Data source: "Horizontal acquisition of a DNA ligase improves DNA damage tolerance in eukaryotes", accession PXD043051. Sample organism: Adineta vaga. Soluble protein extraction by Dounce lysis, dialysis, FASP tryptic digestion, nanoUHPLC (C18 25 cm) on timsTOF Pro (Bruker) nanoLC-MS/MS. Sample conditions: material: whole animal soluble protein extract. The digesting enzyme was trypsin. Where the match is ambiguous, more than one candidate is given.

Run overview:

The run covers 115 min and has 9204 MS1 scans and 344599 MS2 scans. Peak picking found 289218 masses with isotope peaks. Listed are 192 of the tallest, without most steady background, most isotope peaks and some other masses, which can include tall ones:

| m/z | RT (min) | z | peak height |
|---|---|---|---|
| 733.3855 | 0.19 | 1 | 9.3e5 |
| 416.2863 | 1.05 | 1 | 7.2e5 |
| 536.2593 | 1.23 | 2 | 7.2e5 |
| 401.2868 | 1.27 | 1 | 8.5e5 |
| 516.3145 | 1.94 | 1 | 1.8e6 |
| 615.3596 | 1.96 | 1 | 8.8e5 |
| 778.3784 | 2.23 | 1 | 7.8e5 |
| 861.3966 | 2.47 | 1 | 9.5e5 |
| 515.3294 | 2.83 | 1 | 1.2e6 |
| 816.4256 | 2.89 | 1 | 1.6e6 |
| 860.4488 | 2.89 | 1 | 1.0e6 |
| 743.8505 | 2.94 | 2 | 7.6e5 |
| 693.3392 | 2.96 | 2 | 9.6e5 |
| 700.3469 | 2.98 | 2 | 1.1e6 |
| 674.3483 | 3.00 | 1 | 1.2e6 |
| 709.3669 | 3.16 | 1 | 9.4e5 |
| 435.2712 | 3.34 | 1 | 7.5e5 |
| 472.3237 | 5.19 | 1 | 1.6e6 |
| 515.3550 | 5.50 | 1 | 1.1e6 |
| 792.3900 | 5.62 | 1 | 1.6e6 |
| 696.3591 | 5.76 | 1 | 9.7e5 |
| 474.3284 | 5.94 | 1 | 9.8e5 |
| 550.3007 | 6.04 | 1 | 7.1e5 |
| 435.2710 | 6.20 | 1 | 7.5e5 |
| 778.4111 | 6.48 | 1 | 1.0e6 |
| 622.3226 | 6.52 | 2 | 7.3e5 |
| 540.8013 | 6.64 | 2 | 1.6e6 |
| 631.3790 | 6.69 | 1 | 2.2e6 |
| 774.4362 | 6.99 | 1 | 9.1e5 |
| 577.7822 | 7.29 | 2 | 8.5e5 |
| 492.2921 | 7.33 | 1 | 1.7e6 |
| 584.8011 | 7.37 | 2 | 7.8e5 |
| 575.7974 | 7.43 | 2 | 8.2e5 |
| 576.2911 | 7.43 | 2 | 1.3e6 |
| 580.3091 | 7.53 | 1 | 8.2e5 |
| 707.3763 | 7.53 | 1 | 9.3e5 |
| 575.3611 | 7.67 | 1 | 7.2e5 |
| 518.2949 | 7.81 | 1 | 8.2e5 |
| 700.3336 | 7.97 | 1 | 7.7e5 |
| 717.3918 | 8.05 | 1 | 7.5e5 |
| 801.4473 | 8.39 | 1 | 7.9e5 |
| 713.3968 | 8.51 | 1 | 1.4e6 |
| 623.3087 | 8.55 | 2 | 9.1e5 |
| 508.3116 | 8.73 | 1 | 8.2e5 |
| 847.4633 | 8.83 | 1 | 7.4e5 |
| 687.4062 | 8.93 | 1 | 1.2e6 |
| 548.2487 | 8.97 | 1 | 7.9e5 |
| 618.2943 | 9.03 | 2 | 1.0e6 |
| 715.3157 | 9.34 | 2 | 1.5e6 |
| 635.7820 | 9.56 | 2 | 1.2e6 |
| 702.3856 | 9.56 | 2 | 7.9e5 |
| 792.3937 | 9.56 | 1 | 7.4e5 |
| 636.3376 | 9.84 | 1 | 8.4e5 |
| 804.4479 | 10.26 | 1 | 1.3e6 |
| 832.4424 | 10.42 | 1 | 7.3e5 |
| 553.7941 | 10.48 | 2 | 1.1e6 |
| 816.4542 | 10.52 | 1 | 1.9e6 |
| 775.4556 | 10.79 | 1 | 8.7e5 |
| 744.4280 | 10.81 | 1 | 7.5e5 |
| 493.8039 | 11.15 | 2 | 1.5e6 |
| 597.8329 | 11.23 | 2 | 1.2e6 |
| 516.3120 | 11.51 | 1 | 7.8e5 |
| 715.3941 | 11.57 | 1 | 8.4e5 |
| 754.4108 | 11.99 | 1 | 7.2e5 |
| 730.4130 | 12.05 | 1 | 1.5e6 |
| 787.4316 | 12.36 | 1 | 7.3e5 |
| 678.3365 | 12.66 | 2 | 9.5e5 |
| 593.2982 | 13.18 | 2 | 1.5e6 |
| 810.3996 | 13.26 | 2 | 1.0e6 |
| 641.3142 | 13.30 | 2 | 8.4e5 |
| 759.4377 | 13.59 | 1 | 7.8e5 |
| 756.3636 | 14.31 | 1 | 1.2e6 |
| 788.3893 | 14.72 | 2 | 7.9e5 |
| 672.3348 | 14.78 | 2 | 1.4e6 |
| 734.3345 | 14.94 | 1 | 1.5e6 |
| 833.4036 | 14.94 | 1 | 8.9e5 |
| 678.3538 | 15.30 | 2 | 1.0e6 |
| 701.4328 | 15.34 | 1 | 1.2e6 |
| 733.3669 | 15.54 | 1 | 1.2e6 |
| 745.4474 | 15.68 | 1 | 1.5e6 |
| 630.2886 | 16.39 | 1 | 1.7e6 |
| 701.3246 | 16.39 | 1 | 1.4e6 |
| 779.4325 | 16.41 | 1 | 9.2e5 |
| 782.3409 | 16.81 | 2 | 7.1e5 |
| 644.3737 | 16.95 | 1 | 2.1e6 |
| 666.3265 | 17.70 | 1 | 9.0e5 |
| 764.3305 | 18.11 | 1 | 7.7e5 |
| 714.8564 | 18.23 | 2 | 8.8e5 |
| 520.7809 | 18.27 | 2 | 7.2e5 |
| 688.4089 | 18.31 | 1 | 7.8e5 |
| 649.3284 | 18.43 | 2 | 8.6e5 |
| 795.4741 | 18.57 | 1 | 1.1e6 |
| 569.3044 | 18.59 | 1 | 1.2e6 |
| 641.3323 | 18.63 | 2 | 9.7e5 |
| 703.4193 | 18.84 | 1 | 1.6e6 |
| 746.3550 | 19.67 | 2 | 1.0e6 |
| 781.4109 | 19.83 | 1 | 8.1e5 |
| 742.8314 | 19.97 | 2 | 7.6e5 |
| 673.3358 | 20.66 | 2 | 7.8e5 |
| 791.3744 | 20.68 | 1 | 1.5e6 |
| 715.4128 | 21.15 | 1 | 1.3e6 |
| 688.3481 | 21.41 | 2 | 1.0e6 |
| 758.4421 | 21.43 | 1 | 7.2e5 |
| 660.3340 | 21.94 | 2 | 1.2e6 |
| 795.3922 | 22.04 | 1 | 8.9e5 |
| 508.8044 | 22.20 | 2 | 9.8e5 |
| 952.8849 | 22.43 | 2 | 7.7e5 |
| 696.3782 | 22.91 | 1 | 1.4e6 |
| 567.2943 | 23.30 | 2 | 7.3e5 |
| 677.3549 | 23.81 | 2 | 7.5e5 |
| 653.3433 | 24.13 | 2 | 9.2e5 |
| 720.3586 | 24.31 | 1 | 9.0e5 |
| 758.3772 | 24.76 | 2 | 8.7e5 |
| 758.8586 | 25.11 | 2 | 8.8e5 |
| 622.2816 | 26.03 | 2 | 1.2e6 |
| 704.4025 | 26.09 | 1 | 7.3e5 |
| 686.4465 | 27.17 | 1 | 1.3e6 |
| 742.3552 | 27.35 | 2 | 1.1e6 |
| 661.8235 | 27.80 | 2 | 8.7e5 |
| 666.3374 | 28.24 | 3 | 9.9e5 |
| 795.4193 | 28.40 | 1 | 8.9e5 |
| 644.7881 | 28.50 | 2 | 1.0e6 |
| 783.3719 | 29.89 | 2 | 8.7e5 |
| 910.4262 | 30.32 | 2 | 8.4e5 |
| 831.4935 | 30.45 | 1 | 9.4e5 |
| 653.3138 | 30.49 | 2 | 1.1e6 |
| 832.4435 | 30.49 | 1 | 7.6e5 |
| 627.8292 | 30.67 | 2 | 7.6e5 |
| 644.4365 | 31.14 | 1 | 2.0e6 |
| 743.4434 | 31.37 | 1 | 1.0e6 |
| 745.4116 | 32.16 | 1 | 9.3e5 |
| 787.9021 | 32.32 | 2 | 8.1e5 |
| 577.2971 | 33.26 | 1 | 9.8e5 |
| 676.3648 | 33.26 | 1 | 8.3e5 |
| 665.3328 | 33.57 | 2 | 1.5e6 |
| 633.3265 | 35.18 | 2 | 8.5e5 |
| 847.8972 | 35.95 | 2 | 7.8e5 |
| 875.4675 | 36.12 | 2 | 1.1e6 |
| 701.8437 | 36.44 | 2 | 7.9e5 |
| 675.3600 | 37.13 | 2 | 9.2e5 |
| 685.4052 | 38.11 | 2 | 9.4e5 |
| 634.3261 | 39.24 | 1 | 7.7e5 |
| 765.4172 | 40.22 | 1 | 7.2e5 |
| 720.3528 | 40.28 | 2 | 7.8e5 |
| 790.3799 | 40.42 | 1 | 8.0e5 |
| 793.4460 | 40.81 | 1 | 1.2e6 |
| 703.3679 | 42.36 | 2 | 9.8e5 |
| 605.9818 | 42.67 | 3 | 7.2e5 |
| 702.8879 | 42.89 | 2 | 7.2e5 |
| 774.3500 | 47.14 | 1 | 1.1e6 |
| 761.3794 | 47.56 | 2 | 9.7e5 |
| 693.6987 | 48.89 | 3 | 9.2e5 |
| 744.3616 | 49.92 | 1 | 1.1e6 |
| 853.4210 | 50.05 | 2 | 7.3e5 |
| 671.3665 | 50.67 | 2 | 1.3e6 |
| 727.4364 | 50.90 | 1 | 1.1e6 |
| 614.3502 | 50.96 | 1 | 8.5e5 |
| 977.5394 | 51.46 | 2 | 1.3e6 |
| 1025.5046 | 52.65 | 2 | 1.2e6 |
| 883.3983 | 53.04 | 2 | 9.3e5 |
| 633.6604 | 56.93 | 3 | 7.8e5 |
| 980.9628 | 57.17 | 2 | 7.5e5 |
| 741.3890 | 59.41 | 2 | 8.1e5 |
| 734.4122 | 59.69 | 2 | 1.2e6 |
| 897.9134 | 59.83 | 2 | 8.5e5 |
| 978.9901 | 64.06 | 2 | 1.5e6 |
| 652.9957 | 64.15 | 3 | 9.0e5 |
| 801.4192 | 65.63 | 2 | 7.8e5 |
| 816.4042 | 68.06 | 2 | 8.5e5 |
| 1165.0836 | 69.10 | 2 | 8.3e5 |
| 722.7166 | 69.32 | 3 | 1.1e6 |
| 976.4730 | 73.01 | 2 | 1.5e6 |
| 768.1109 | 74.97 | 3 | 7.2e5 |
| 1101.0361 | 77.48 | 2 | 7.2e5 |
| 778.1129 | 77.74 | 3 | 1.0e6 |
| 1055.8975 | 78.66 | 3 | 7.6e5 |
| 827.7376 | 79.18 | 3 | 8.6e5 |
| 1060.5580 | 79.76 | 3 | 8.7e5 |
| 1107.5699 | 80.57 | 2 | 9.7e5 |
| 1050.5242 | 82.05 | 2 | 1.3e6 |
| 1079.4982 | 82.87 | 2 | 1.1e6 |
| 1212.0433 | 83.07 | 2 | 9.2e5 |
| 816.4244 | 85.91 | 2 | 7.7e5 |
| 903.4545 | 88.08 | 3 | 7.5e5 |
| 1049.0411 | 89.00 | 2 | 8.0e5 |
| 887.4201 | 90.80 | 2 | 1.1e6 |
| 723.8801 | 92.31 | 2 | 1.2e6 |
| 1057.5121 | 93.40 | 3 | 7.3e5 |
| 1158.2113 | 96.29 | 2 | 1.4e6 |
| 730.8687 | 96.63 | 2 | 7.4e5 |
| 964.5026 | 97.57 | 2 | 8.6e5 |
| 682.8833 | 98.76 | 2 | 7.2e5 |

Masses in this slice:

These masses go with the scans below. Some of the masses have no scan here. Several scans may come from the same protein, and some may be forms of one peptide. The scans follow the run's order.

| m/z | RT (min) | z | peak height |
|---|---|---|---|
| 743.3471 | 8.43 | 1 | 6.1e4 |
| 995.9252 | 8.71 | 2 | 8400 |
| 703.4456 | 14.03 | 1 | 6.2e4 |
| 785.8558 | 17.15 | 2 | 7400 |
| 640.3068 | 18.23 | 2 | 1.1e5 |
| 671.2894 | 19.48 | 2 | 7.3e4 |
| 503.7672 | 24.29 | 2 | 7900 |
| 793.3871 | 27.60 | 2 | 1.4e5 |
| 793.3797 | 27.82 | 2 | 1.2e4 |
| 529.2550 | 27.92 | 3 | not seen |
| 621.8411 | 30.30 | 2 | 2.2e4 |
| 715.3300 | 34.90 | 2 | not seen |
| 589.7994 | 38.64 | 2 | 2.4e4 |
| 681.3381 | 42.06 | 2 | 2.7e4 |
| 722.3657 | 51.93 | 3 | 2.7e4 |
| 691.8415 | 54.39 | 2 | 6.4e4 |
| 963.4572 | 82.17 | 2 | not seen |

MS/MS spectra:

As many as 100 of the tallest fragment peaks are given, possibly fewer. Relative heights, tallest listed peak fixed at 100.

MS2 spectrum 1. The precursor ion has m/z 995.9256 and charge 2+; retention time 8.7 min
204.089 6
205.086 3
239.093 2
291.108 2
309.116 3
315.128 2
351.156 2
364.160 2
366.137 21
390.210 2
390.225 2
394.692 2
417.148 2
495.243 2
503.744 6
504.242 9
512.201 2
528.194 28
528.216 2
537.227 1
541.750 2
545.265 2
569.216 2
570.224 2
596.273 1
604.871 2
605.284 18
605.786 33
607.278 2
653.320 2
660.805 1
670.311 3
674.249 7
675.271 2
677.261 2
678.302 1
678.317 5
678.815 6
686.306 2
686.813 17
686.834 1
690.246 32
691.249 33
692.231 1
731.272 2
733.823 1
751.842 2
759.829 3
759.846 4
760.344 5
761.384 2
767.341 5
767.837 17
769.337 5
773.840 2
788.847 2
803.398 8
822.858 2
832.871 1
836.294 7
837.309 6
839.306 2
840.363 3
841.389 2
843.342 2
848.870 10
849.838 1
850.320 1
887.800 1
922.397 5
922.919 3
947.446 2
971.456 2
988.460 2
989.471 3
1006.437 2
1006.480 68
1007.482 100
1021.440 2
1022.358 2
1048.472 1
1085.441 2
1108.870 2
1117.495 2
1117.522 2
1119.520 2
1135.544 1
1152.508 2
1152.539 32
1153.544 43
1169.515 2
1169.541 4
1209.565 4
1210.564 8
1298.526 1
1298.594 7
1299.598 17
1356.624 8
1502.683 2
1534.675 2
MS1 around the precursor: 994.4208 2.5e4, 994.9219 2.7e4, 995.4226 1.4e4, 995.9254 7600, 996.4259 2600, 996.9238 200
Best match: unidentified

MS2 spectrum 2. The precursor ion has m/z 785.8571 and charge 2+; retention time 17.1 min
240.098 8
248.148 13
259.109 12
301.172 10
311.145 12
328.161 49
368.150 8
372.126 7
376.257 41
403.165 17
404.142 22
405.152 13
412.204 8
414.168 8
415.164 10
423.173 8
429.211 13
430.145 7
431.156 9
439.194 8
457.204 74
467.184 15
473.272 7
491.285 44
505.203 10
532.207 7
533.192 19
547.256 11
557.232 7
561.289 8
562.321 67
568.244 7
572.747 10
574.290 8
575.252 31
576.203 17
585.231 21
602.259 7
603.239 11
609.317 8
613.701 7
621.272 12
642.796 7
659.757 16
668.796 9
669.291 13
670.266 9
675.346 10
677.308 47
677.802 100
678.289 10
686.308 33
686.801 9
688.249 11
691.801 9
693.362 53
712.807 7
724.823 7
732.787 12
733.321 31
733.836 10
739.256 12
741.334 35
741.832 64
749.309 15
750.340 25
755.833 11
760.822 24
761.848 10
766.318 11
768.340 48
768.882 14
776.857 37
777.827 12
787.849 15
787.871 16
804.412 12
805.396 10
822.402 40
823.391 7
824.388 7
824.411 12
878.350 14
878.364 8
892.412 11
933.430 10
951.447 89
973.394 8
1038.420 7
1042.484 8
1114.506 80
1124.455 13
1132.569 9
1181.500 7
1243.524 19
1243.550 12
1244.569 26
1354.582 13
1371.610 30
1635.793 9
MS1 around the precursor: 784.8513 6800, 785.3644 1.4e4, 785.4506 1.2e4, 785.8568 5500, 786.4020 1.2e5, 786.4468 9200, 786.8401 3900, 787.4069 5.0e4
Best match: AQQEYEEMADKTK
Certainty: near certain, 99%
Identified fragments: 376.257 y3; 491.285 y4; 562.321 y5; 693.362 y6; 822.402 y7; 951.447 y8; 1114.506 y9; 1243.550 y10; 1371.610 y11; 686.308 y11^2; 750.340 y12^2; 328.161 b3; 457.204 b4; 749.309 b6; 878.350 b7; 712.807 b12^2; 473.272 y4-H2O; 675.346 y6-H2O; 933.430 y8-H2O; 1354.582 y11-NH3; 677.308 y11-H2O^2; 677.802 y11-NH3^2; 741.334 y12-H2O^2; 741.832 y12-NH3^2; 439.194 b4-H2O; 602.259 b5-H2O; 603.239 b5-NH3; 429.211 a4; 776.857 parent-H2O^2

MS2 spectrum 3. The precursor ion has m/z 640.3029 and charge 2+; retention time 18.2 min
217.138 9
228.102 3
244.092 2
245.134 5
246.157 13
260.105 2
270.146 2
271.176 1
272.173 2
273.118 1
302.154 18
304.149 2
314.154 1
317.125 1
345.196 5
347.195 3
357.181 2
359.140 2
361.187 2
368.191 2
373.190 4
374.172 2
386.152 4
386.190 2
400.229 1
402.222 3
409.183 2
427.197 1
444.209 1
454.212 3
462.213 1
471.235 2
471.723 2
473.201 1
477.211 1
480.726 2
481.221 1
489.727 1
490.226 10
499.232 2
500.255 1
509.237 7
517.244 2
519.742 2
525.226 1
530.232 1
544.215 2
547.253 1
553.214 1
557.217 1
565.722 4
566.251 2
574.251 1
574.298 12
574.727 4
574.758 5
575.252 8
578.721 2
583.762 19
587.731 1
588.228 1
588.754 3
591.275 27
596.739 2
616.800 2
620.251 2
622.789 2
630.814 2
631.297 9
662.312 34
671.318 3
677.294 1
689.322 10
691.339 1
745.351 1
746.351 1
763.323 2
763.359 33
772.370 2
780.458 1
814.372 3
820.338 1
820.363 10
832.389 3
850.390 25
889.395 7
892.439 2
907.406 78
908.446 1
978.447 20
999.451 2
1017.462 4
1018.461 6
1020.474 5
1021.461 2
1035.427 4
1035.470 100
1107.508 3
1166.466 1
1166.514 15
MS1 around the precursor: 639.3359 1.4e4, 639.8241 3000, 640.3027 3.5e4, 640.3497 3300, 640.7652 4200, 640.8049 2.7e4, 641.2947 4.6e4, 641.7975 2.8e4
Best match: unknown

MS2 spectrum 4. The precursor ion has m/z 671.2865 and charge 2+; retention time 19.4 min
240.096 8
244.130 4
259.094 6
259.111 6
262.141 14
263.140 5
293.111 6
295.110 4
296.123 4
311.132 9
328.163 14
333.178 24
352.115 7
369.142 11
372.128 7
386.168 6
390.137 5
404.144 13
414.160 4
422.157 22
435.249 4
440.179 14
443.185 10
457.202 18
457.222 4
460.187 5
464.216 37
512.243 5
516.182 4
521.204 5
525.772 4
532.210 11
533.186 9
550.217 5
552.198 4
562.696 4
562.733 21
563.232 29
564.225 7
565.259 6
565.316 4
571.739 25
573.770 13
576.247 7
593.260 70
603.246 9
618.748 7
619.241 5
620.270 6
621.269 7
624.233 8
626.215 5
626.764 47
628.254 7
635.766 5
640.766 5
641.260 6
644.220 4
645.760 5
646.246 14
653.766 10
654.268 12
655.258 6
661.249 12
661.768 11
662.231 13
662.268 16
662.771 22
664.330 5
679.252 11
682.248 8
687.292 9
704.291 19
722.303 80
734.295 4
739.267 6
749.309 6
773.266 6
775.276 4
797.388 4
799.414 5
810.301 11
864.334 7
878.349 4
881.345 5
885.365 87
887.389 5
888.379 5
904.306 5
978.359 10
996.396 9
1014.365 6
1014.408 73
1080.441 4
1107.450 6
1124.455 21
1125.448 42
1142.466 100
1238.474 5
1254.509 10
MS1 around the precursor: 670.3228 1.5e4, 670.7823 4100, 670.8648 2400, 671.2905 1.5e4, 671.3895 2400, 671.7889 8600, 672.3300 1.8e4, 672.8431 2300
Against scan 2, the neutral mass is about 229.14 Da lighter. Shared peaks include that scan's b3, b4, b6 and b7. Shifted by that mass: scan 2's y4 to 262.141 (y2 here), y5 to 333.178 (y3 here), y6 to 464.216 (y4 here), y7 to 593.260 (y5 here), y8 to 722.303 (y6 here).
Best match: AQQEYEEMADK
Certainty: near certain, 99%
Identified fragments: 262.141 y2; 333.178 y3; 464.216 y4; 593.260 y5; 722.303 y6; 885.365 y7; 443.185 y7^2; 1014.408 y8; 1142.466 y9; 571.739 y9^2; 635.766 y10^2; 328.163 b3; 457.202 b4; 620.270 b5; 749.309 b6; 878.349 b7; 1080.441 b9; 244.130 y2-H2O; 704.291 y6-H2O; 996.396 y8-H2O; 1124.455 y9-H2O; 1125.448 y9-NH3; 562.733 y9-H2O^2; 563.232 y9-NH3^2; 626.764 y10-H2O^2; 311.132 b3-NH3; 440.179 b4-NH3; 603.246 b5-NH3; 662.268 parent-H2O^2; 662.771 parent-NH3^2; 259.094 int. EE; 293.111 int. EY; 386.168 int. QQE; 404.144 int. EYE-H2O; 422.157 int. EYE; 550.217 int. QEYE

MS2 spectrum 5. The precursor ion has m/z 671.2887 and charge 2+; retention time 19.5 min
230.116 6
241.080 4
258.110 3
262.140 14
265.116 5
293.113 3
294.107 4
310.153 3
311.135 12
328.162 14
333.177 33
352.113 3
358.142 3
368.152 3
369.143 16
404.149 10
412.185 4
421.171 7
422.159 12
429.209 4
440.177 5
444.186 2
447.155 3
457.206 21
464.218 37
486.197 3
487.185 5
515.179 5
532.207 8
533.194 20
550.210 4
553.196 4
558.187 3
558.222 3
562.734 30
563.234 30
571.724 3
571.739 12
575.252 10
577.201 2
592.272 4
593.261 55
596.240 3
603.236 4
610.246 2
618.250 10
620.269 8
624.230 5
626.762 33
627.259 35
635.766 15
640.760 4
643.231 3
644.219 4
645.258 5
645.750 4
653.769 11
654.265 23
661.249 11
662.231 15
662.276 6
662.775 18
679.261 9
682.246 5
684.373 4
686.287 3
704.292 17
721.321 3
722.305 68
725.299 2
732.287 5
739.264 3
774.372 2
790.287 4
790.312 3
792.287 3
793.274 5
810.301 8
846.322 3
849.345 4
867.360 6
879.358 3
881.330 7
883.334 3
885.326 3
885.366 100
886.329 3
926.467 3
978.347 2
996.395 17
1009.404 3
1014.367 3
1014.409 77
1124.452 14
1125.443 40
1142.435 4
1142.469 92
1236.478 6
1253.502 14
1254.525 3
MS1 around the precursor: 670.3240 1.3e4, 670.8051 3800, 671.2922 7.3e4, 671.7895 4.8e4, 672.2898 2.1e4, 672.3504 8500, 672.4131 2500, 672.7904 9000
Same precursor as scan 4 and at about the same time. The peaks in common include that scan's y4, y5, y6, y7, y8, y9, y9^2 and y10^2.
Best match: AQQEYEEMADK
Certainty: near certain, 99%
Identified fragments: 262.140 y2; 333.177 y3; 464.218 y4; 593.261 y5; 722.305 y6; 885.366 y7; 1014.409 y8; 1142.469 y9; 571.739 y9^2; 635.766 y10^2; 328.162 b3; 457.206 b4; 620.269 b5; 1009.404 b8; 575.252 y5-H2O; 704.292 y6-H2O; 867.360 y7-H2O; 996.395 y8-H2O; 1124.452 y9-H2O; 1125.443 y9-NH3; 562.734 y9-H2O^2; 1253.502 y10-NH3; 626.762 y10-H2O^2; 627.259 y10-NH3^2; 310.153 b3-H2O; 311.135 b3-NH3; 440.177 b4-NH3; 603.236 b5-NH3; 732.287 b6-NH3; 429.209 a4; 592.272 a5; 662.276 parent-H2O^2; 662.775 parent-NH3^2; 258.110 int. QE; 265.116 int. EY-CO; 293.113 int. EY; 404.149 int. EYE-H2O; 421.171 int. QEY; 422.159 int. EYE; 447.155 int. EMAD; 553.196 int. YEEM; 563.234 y9-H2O^2 iso1

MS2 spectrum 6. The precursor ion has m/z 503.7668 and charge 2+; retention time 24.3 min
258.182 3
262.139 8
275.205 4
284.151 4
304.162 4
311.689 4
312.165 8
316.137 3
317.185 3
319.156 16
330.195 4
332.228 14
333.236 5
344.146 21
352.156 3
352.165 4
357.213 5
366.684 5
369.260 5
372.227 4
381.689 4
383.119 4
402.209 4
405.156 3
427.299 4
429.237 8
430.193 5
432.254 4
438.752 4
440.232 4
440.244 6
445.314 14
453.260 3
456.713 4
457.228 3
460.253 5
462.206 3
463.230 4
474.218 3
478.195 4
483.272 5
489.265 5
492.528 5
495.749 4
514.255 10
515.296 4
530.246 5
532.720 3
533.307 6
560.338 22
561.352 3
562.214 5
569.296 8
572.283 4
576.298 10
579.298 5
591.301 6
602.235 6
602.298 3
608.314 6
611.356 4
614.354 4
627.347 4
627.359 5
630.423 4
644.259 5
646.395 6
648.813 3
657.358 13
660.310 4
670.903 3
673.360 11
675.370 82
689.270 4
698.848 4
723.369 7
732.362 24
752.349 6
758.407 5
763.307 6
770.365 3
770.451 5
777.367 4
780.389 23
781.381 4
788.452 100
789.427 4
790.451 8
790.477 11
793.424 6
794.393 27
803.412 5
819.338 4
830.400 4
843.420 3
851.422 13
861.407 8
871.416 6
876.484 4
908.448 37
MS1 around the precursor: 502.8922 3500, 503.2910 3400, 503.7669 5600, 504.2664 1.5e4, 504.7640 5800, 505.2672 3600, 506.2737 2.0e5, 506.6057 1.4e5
Best match: SMIDDIGKK
Certainty: near certain, 99%
Identified fragments: 275.205 y2; 332.228 y3; 445.314 y4; 560.338 y5; 675.370 y6; 788.452 y7; 460.253 y8^2; 562.214 b5; 258.182 y2-NH3; 427.299 y4-H2O; 657.358 y6-H2O; 770.451 y7-H2O; 344.146 int. IDD; 457.228 int. IDDI

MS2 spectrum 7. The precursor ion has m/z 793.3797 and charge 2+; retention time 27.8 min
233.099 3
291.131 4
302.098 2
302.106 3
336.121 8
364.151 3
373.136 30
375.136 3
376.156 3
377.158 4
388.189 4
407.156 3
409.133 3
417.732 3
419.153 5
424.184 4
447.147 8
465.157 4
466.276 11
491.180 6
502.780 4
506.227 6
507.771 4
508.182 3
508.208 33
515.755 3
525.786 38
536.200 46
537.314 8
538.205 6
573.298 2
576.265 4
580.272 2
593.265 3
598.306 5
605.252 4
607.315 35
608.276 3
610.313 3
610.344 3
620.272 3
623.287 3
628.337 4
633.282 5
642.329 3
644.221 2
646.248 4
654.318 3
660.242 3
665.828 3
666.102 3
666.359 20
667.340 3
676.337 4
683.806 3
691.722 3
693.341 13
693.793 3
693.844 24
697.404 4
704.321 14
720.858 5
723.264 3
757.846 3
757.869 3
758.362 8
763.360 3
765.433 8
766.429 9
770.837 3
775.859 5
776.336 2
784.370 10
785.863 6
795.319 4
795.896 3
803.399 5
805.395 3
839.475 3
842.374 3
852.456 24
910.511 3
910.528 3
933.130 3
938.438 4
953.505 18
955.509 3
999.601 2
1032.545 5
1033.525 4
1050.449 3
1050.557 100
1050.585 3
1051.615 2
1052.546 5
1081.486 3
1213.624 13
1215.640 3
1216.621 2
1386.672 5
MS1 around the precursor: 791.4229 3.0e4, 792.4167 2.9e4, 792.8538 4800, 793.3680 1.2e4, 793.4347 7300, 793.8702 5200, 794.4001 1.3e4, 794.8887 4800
Best match: AEGDYPTSVEAYKR
Certainty: near certain, 99%
Identified fragments: 466.276 y3; 537.314 y4; 666.359 y5; 765.433 y6; 852.456 y7; 953.505 y8; 1050.557 y9; 525.786 y9^2; 1213.624 y10; 607.315 y10^2; 693.341 y12^2; 757.869 y13^2; 373.136 b4; 536.200 b5; 417.732 y7-H2O^2; 1032.545 y9-H2O; 1033.525 y9-NH3; 598.306 y10-H2O^2; 508.208 a5; 784.370 parent-H2O^2; 302.098 int. EGD; 336.121 int. GDY; 364.151 int. EAY

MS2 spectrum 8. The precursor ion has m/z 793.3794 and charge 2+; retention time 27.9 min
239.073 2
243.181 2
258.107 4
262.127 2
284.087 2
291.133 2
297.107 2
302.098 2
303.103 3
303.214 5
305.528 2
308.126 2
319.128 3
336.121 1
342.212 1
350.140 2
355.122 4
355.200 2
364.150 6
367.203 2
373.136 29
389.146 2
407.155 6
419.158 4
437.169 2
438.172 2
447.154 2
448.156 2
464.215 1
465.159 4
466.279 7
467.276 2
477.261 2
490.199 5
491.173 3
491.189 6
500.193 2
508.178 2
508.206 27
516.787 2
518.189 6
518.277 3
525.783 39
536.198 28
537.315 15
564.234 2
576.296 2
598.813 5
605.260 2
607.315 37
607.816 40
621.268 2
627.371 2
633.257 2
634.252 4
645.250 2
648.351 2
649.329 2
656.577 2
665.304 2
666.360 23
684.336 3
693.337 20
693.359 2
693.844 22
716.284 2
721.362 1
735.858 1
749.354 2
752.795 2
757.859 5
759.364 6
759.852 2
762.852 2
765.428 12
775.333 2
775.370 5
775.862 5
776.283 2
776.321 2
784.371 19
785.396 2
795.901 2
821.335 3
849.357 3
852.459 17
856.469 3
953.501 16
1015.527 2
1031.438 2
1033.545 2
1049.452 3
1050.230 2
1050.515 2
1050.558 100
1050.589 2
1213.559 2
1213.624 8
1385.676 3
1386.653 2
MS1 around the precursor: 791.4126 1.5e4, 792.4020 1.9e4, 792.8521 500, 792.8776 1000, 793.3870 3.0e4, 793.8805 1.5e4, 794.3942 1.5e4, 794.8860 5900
Same precursor as scan 7 and at about the same time. Shared peaks include that scan's y7, y8, y9, y9^2, y10, y10^2, y12^2 and y13^2.
Best match: AEGDYPTSVEAYKR
Certainty: near certain, 99%
Identified fragments: 303.214 y2; 466.279 y3; 537.315 y4; 666.360 y5; 765.428 y6; 852.459 y7; 953.501 y8; 477.261 y8^2; 1050.558 y9; 525.783 y9^2; 1213.624 y10; 607.315 y10^2; 1385.676 y12; 693.337 y12^2; 757.859 y13^2; 258.107 b3; 373.136 b4; 536.198 b5; 633.257 b6; 821.335 b8; 1049.452 b10; 648.351 y5-H2O; 649.329 y5-NH3; 1033.545 y9-NH3; 516.787 y9-H2O^2; 684.336 y12-H2O^2; 749.354 y13-NH3^2; 355.122 b4-H2O; 518.189 b5-H2O; 716.284 b7-H2O; 1031.438 b10-H2O; 508.206 a5; 605.260 a6; 784.371 parent-H2O^2; 284.087 int. EGD-H2O; 302.098 int. EGD; 336.121 int. GDY; 364.150 int. EAY; 465.159 int. EGDY; 607.816 y10^2 iso1; 693.844 y12^2 iso1

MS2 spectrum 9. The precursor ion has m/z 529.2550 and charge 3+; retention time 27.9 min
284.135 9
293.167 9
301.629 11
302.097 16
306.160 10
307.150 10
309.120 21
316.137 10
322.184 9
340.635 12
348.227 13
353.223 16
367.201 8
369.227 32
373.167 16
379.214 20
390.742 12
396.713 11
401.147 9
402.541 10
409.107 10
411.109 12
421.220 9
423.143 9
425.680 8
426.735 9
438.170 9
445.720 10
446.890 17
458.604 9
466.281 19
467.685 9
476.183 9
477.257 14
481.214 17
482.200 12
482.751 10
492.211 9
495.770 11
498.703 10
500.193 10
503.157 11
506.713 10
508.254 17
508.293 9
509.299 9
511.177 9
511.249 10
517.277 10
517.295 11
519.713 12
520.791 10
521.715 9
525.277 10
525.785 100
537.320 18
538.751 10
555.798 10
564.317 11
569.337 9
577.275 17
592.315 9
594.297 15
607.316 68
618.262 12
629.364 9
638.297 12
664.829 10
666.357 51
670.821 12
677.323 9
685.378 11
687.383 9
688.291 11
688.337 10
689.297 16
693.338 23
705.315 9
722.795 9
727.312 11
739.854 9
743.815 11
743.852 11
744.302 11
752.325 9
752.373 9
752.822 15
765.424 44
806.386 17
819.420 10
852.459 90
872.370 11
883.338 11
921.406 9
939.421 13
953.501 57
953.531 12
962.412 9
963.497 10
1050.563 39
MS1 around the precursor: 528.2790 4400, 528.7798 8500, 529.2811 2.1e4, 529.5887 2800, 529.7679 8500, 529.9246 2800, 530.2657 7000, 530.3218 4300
Same neutral mass as scan 8, at another charge and at about the same time. Recurring here: that scan's y6, y7, y8, y8^2, y9, y9^2, y10^2 and y12^2.
Best match: AEGDYPTSVEAYKR
Certainty: near certain, 99%
Identified fragments: 466.281 y3; 537.320 y4; 666.357 y5; 765.424 y6; 852.459 y7; 426.735 y7^2; 953.501 y8; 477.257 y8^2; 1050.563 y9; 525.785 y9^2; 607.316 y10^2; 664.829 y11^2; 693.338 y12^2; 517.277 y9-NH3^2; 302.097 int. EGD

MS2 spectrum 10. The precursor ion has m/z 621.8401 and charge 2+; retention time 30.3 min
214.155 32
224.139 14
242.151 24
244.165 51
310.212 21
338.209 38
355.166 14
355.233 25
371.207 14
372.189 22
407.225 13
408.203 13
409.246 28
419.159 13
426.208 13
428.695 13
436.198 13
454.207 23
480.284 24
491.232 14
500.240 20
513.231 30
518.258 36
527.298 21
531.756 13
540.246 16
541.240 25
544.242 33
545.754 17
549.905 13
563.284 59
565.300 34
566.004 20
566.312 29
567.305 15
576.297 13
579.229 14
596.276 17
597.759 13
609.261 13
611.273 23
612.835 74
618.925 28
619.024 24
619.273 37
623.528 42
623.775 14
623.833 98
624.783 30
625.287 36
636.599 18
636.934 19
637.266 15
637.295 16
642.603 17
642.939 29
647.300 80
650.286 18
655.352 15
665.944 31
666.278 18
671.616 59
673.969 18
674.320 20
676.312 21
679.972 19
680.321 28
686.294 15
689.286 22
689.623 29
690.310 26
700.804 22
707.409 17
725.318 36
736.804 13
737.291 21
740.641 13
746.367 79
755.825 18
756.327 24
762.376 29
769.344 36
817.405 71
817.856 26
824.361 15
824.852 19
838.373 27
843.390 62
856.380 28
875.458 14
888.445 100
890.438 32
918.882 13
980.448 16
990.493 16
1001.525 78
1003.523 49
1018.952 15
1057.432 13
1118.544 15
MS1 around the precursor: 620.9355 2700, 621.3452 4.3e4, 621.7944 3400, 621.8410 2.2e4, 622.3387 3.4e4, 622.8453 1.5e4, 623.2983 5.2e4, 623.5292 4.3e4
Best match: QLIAAVEEQNK
Certainty: near certain, 99%
Identified fragments: 518.258 y4; 647.300 y5; 746.367 y6; 817.405 y7; 888.445 y8; 1001.525 y9; 242.151 b2; 355.233 b3; 371.207 y3-H2O; 372.189 y3-NH3; 500.240 y4-H2O; 224.139 b2-H2O; 338.209 b3-NH3; 409.246 b4-NH3; 480.284 b5-NH3; 707.409 b7-H2O; 214.155 a2; 612.835 parent-H2O^2

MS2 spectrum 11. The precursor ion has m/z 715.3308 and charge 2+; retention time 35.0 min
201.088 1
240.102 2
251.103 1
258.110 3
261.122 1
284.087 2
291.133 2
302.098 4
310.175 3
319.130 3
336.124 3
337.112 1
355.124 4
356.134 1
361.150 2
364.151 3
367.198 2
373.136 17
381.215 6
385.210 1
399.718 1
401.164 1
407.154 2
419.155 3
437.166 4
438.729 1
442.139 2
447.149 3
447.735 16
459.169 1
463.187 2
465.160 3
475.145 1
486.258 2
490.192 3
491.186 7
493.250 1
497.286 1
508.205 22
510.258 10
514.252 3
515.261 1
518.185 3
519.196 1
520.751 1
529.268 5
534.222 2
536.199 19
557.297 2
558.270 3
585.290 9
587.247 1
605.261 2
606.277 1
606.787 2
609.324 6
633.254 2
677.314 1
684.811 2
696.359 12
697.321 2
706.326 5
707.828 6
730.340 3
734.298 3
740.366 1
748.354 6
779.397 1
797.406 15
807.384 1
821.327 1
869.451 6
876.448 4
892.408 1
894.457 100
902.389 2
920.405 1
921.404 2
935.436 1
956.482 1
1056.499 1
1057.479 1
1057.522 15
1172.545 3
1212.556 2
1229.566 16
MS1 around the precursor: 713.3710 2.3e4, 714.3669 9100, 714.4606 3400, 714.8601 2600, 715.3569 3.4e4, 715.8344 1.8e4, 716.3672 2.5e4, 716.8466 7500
Relative to scan 9, the neutral mass is about 156.10 Da lighter. Shifted by that mass: scan 9's y4 to 381.215 (y3 here), y5 to 510.258 (y4 here), y6 to 609.324 (y5 here), y7 to 696.359 (y6 here), y8 to 797.406 (y7 here).
Best match: AEGDYPTSVEAYK
Certainty: near certain, 99%
Identified fragments: 310.175 y2; 381.215 y3; 510.258 y4; 609.324 y5; 696.359 y6; 797.406 y7; 894.457 y8; 447.735 y8^2; 1057.522 y9; 529.268 y9^2; 1172.545 y10; 1229.566 y11; 201.088 b2; 258.110 b3; 373.136 b4; 536.199 b5; 633.254 b6; 734.298 b7; 821.327 b8; 920.405 b9; 779.397 y7-H2O; 876.448 y8-H2O; 438.729 y8-H2O^2; 520.751 y9-NH3^2; 1212.556 y11-NH3; 606.277 y11-H2O^2; 240.102 b3-H2O; 355.124 b4-H2O; 518.185 b5-H2O; 902.389 b9-H2O; 508.205 a5; 605.261 a6; 892.408 a9; 706.326 parent-H2O^2; 261.122 int. YP; 284.087 int. EGD-H2O; 302.098 int. EGD; 364.151 int. EAY; 385.210 int. PTSV; 465.160 int. EGDY; 514.252 int. PTSVE; 585.290 int. PTSVEA

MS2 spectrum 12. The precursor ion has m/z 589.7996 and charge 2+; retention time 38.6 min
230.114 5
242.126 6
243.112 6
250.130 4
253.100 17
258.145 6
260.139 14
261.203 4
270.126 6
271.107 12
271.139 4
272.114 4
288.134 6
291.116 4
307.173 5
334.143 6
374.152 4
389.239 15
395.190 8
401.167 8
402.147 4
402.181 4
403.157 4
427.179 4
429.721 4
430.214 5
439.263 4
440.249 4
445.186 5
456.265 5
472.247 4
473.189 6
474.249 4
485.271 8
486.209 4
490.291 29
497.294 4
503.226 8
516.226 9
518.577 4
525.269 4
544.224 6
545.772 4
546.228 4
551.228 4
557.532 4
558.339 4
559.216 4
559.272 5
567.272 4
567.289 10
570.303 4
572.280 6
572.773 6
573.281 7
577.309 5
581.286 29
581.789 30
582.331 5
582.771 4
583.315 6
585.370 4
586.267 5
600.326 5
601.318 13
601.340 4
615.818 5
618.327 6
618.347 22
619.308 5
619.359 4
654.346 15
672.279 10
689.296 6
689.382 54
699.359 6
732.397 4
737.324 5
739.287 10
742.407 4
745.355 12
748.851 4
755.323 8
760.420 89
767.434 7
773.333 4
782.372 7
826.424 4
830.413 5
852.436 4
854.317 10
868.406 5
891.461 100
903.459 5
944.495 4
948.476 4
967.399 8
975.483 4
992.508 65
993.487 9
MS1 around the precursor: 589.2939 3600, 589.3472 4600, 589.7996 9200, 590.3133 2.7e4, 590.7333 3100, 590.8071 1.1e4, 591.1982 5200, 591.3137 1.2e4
Best match: WTMAAQTLEK
Certainty: near certain, 99%
Identified fragments: 389.239 y3; 490.291 y4; 618.347 y5; 689.382 y6; 760.420 y7; 891.461 y8; 992.508 y9; 288.134 b2; 258.145 y2-H2O; 601.318 y5-NH3; 742.407 y7-H2O; 975.483 y9-NH3; 270.126 b2-H2O; 401.167 b3-H2O; 672.279 b6-NH3; 773.333 b7-NH3; 260.139 a2; 581.286 parent-NH3^2; 230.114 int. QT; 271.139 int. AAQ; 402.181 int. MAAQ; 581.789 parent-NH3^2 iso1

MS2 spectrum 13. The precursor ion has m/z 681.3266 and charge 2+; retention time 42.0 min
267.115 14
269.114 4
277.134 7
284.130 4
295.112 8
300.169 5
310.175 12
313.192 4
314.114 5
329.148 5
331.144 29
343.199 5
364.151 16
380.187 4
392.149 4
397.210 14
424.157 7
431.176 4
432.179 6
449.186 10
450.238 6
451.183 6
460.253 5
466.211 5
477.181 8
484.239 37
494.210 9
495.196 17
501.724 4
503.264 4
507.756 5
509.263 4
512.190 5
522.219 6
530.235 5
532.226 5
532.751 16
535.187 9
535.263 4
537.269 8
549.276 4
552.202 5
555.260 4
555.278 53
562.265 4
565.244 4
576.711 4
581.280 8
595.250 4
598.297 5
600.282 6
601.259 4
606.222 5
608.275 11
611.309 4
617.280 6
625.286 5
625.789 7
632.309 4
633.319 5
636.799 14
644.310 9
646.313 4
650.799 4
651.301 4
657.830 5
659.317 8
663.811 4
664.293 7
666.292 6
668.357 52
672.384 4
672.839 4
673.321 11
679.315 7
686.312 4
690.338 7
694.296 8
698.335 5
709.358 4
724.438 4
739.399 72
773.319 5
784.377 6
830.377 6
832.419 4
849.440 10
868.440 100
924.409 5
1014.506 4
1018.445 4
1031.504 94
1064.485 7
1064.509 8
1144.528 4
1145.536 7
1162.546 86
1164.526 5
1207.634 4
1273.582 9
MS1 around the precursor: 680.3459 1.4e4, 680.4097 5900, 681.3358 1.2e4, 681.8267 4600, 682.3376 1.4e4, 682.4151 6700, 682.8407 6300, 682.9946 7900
Best match: AQMYEAIASSYK
Certainty: near certain, 99%
Identified fragments: 310.175 y2; 397.210 y3; 484.239 y4; 555.278 y5; 668.357 y6; 739.399 y7; 868.440 y8; 1031.504 y9; 1162.546 y10; 331.144 b3; 494.210 b4; 694.296 b6; 380.187 y3-NH3; 537.269 y5-H2O; 1144.528 y10-H2O; 1145.536 y10-NH3; 1273.582 y11-NH3; 636.799 y11-H2O^2; 314.114 b3-NH3; 477.181 b4-NH3; 606.222 b5-NH3; 466.211 a4; 666.292 a6; 267.115 int. MY-CO; 295.112 int. MY; 343.199 int. AIAS; 364.151 int. YEA; 424.157 int. MYE

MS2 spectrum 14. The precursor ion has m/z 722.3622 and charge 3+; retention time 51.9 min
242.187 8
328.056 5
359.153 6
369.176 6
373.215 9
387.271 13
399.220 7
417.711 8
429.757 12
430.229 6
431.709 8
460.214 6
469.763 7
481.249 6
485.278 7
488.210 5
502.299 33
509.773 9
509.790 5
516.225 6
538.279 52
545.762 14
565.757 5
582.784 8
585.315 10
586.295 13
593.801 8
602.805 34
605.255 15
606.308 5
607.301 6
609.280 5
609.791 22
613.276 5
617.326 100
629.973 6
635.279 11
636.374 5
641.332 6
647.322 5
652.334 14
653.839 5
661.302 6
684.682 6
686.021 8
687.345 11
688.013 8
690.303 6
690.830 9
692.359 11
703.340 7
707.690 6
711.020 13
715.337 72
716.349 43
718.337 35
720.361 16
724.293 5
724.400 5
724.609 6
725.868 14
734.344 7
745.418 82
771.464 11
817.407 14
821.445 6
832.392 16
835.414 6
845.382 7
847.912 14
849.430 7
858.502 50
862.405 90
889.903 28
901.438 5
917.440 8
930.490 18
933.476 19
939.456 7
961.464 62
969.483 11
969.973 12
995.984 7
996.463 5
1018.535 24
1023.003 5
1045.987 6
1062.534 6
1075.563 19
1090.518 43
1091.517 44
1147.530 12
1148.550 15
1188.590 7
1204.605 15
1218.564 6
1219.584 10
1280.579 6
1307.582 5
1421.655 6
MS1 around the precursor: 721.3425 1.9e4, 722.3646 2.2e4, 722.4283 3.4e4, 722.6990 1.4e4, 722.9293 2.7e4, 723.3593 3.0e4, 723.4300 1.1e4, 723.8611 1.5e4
Best match: NISRDEFVEGC(cam)LKDDVLR
Certainty: likely, 75%
Next best: another sequence or form - long shot, 25%
Identified fragments: 387.271 y3; 502.299 y4; 617.326 y5; 745.418 y6; 373.215 y6^2; 858.502 y7; 429.757 y7^2; 1018.535 y8; 509.773 y8^2; 1075.563 y9; 538.279 y9^2; 1204.605 y10; 602.805 y10^2; 652.334 y11^2; 725.868 y12^2; 847.912 y14^2; 969.483 y16^2; 586.295 b5; 715.337 b6; 862.405 b7; 431.709 b7^2; 961.464 b8; 481.249 b8^2; 1090.518 b9; 545.762 b9^2; 1147.530 b10; 1307.582 b11; 832.392 b14^2; 889.903 b15^2; 939.456 b16^2; 995.984 b17^2; 485.278 y4-NH3; 593.801 y10-H2O^2; 917.440 y15-NH3^2; 845.382 b7-NH3; 565.757 b10-NH3^2; 687.345 a6; 933.476 a8; 716.349 parent-H2O^3; 242.187 int. LK; 359.153 int. KDD; 488.210 int. SRDE; 1091.517 b9 iso1

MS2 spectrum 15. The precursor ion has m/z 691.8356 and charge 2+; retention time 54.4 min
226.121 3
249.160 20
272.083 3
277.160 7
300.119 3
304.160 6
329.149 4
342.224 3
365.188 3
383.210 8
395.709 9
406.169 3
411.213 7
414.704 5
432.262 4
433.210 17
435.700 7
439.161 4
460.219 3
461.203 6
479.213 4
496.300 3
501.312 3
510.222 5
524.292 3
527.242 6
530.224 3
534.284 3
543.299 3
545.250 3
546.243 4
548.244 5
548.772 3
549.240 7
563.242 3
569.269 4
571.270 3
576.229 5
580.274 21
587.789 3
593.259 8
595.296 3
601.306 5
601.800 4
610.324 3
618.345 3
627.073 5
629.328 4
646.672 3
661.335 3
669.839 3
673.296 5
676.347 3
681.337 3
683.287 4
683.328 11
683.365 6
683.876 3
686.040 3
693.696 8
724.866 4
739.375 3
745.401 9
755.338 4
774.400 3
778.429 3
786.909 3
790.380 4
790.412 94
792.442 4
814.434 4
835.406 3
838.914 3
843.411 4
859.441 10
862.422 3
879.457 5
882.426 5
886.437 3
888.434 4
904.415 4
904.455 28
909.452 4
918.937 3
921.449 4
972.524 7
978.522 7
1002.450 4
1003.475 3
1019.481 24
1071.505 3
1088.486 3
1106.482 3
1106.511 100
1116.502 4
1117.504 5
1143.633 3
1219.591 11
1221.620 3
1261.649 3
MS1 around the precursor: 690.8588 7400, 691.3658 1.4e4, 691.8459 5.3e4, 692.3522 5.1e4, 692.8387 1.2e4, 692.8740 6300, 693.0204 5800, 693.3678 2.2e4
Best match: YLSDNPLFEER
Certainty: near certain, 99%
Identified fragments: 304.160 y2; 433.210 y3; 580.274 y4; 790.412 y6; 395.709 y6^2; 904.455 y7; 1019.481 y8; 1106.511 y9; 1219.591 y10; 277.160 b2; 479.213 b4; 593.259 b5; 563.242 y4-NH3; 886.437 y7-H2O; 1002.450 y8-NH3; 545.250 y9-NH3^2; 601.306 y10-H2O^2; 461.203 b4-H2O; 576.229 b5-NH3; 249.160 a2; 683.328 parent-NH3^2

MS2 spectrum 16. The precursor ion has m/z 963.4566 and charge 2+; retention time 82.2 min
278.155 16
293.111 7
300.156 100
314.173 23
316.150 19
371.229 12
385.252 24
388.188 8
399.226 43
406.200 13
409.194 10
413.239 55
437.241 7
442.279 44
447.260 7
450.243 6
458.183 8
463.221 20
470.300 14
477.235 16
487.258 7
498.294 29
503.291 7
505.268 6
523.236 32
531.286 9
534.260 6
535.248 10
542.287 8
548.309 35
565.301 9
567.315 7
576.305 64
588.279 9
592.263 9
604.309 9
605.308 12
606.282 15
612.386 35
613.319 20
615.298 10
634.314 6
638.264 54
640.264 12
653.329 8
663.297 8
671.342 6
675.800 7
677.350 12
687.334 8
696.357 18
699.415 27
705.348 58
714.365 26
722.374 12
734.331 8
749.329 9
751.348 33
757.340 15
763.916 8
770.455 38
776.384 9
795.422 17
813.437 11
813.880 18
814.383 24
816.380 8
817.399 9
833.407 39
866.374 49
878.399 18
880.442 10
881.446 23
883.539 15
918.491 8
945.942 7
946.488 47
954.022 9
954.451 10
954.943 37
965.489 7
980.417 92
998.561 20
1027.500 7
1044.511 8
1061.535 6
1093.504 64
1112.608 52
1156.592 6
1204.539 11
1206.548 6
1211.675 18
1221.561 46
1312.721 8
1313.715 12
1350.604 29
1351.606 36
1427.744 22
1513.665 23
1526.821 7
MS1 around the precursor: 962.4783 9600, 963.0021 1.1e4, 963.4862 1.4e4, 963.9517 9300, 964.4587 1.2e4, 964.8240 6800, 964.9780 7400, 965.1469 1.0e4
Best match: VAELYEQLNDLDNMMK
Certainty: near certain, 99%
Identified fragments: 278.155 y2; 409.194 y3; 523.236 y4; 638.264 y5; 751.348 y6; 866.374 y7; 980.417 y8; 1093.504 y9; 1221.561 y10; 1350.604 y11; 675.800 y11^2; 1513.665 y12; 757.340 y12^2; 813.880 y13^2; 878.399 y14^2; 300.156 b3; 413.239 b4; 576.305 b5; 705.348 b6; 833.407 b7; 946.488 b8; 1204.539 y10-NH3; 687.334 b6-H2O; 816.380 b7-NH3; 548.309 a5; 677.350 a6; 918.491 a8; 954.451 parent-H2O^2; 954.943 parent-NH3^2; 293.111 int. YE; 314.173 int. AEL; 388.188 int. ELY-H2O; 406.200 int. ELY; 477.235 int. AELY; 534.260 int. LYEQ; 814.383 y13^2 iso1; 1351.606 y11 iso1

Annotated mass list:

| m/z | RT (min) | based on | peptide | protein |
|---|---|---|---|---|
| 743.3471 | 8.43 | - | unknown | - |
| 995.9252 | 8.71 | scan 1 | unknown | - |
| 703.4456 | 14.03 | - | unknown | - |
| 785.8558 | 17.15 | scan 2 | AQQEYEEMADKTK | Uncharacterized protein (A0A814QC01) |
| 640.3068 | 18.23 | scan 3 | unknown | - |
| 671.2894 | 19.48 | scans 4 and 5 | AQQEYEEMADK | Uncharacterized protein (A0A814QC01) |
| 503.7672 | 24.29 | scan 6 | SMIDDIGKK | a variant or close relative of Uncharacterized protein (A0A814QC01) |
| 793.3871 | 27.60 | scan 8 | AEGDYPTSVEAYKR | Uncharacterized protein (A0A814QC01) |
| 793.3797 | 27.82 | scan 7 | AEGDYPTSVEAYKR | Uncharacterized protein (A0A814QC01) |
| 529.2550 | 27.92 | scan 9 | AEGDYPTSVEAYKR | Uncharacterized protein (A0A814QC01) |
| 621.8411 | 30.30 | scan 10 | QLIAAVEEQNK | Uncharacterized protein (A0A814QC01) |
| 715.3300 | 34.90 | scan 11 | AEGDYPTSVEAYK | Uncharacterized protein (A0A814QC01) |
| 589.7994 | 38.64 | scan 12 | WTMAAQTLEK | Uncharacterized protein (A0A814QC01) |
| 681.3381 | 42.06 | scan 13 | AQMYEAIASSYK | Uncharacterized protein (A0A814QC01) |
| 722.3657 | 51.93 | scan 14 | NISRDEFVEGC(cam)LKDDVLR (uncertain) | - |
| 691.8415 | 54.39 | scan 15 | YLSDNPLFEER | Uncharacterized protein (A0A814QC01) |
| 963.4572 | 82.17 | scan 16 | VAELYEQLNDLDNMMK | Uncharacterized protein (A0A814QC01) |

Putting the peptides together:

- Scans 2, 4, 5, 6, 7, 8, 9, 10, 11, 12, 13, 15 and 16: 10 peptides of Uncharacterized protein (EDS130_LOCUS12089, A0A814QC01, Adineta ricciae) or of its close relatives.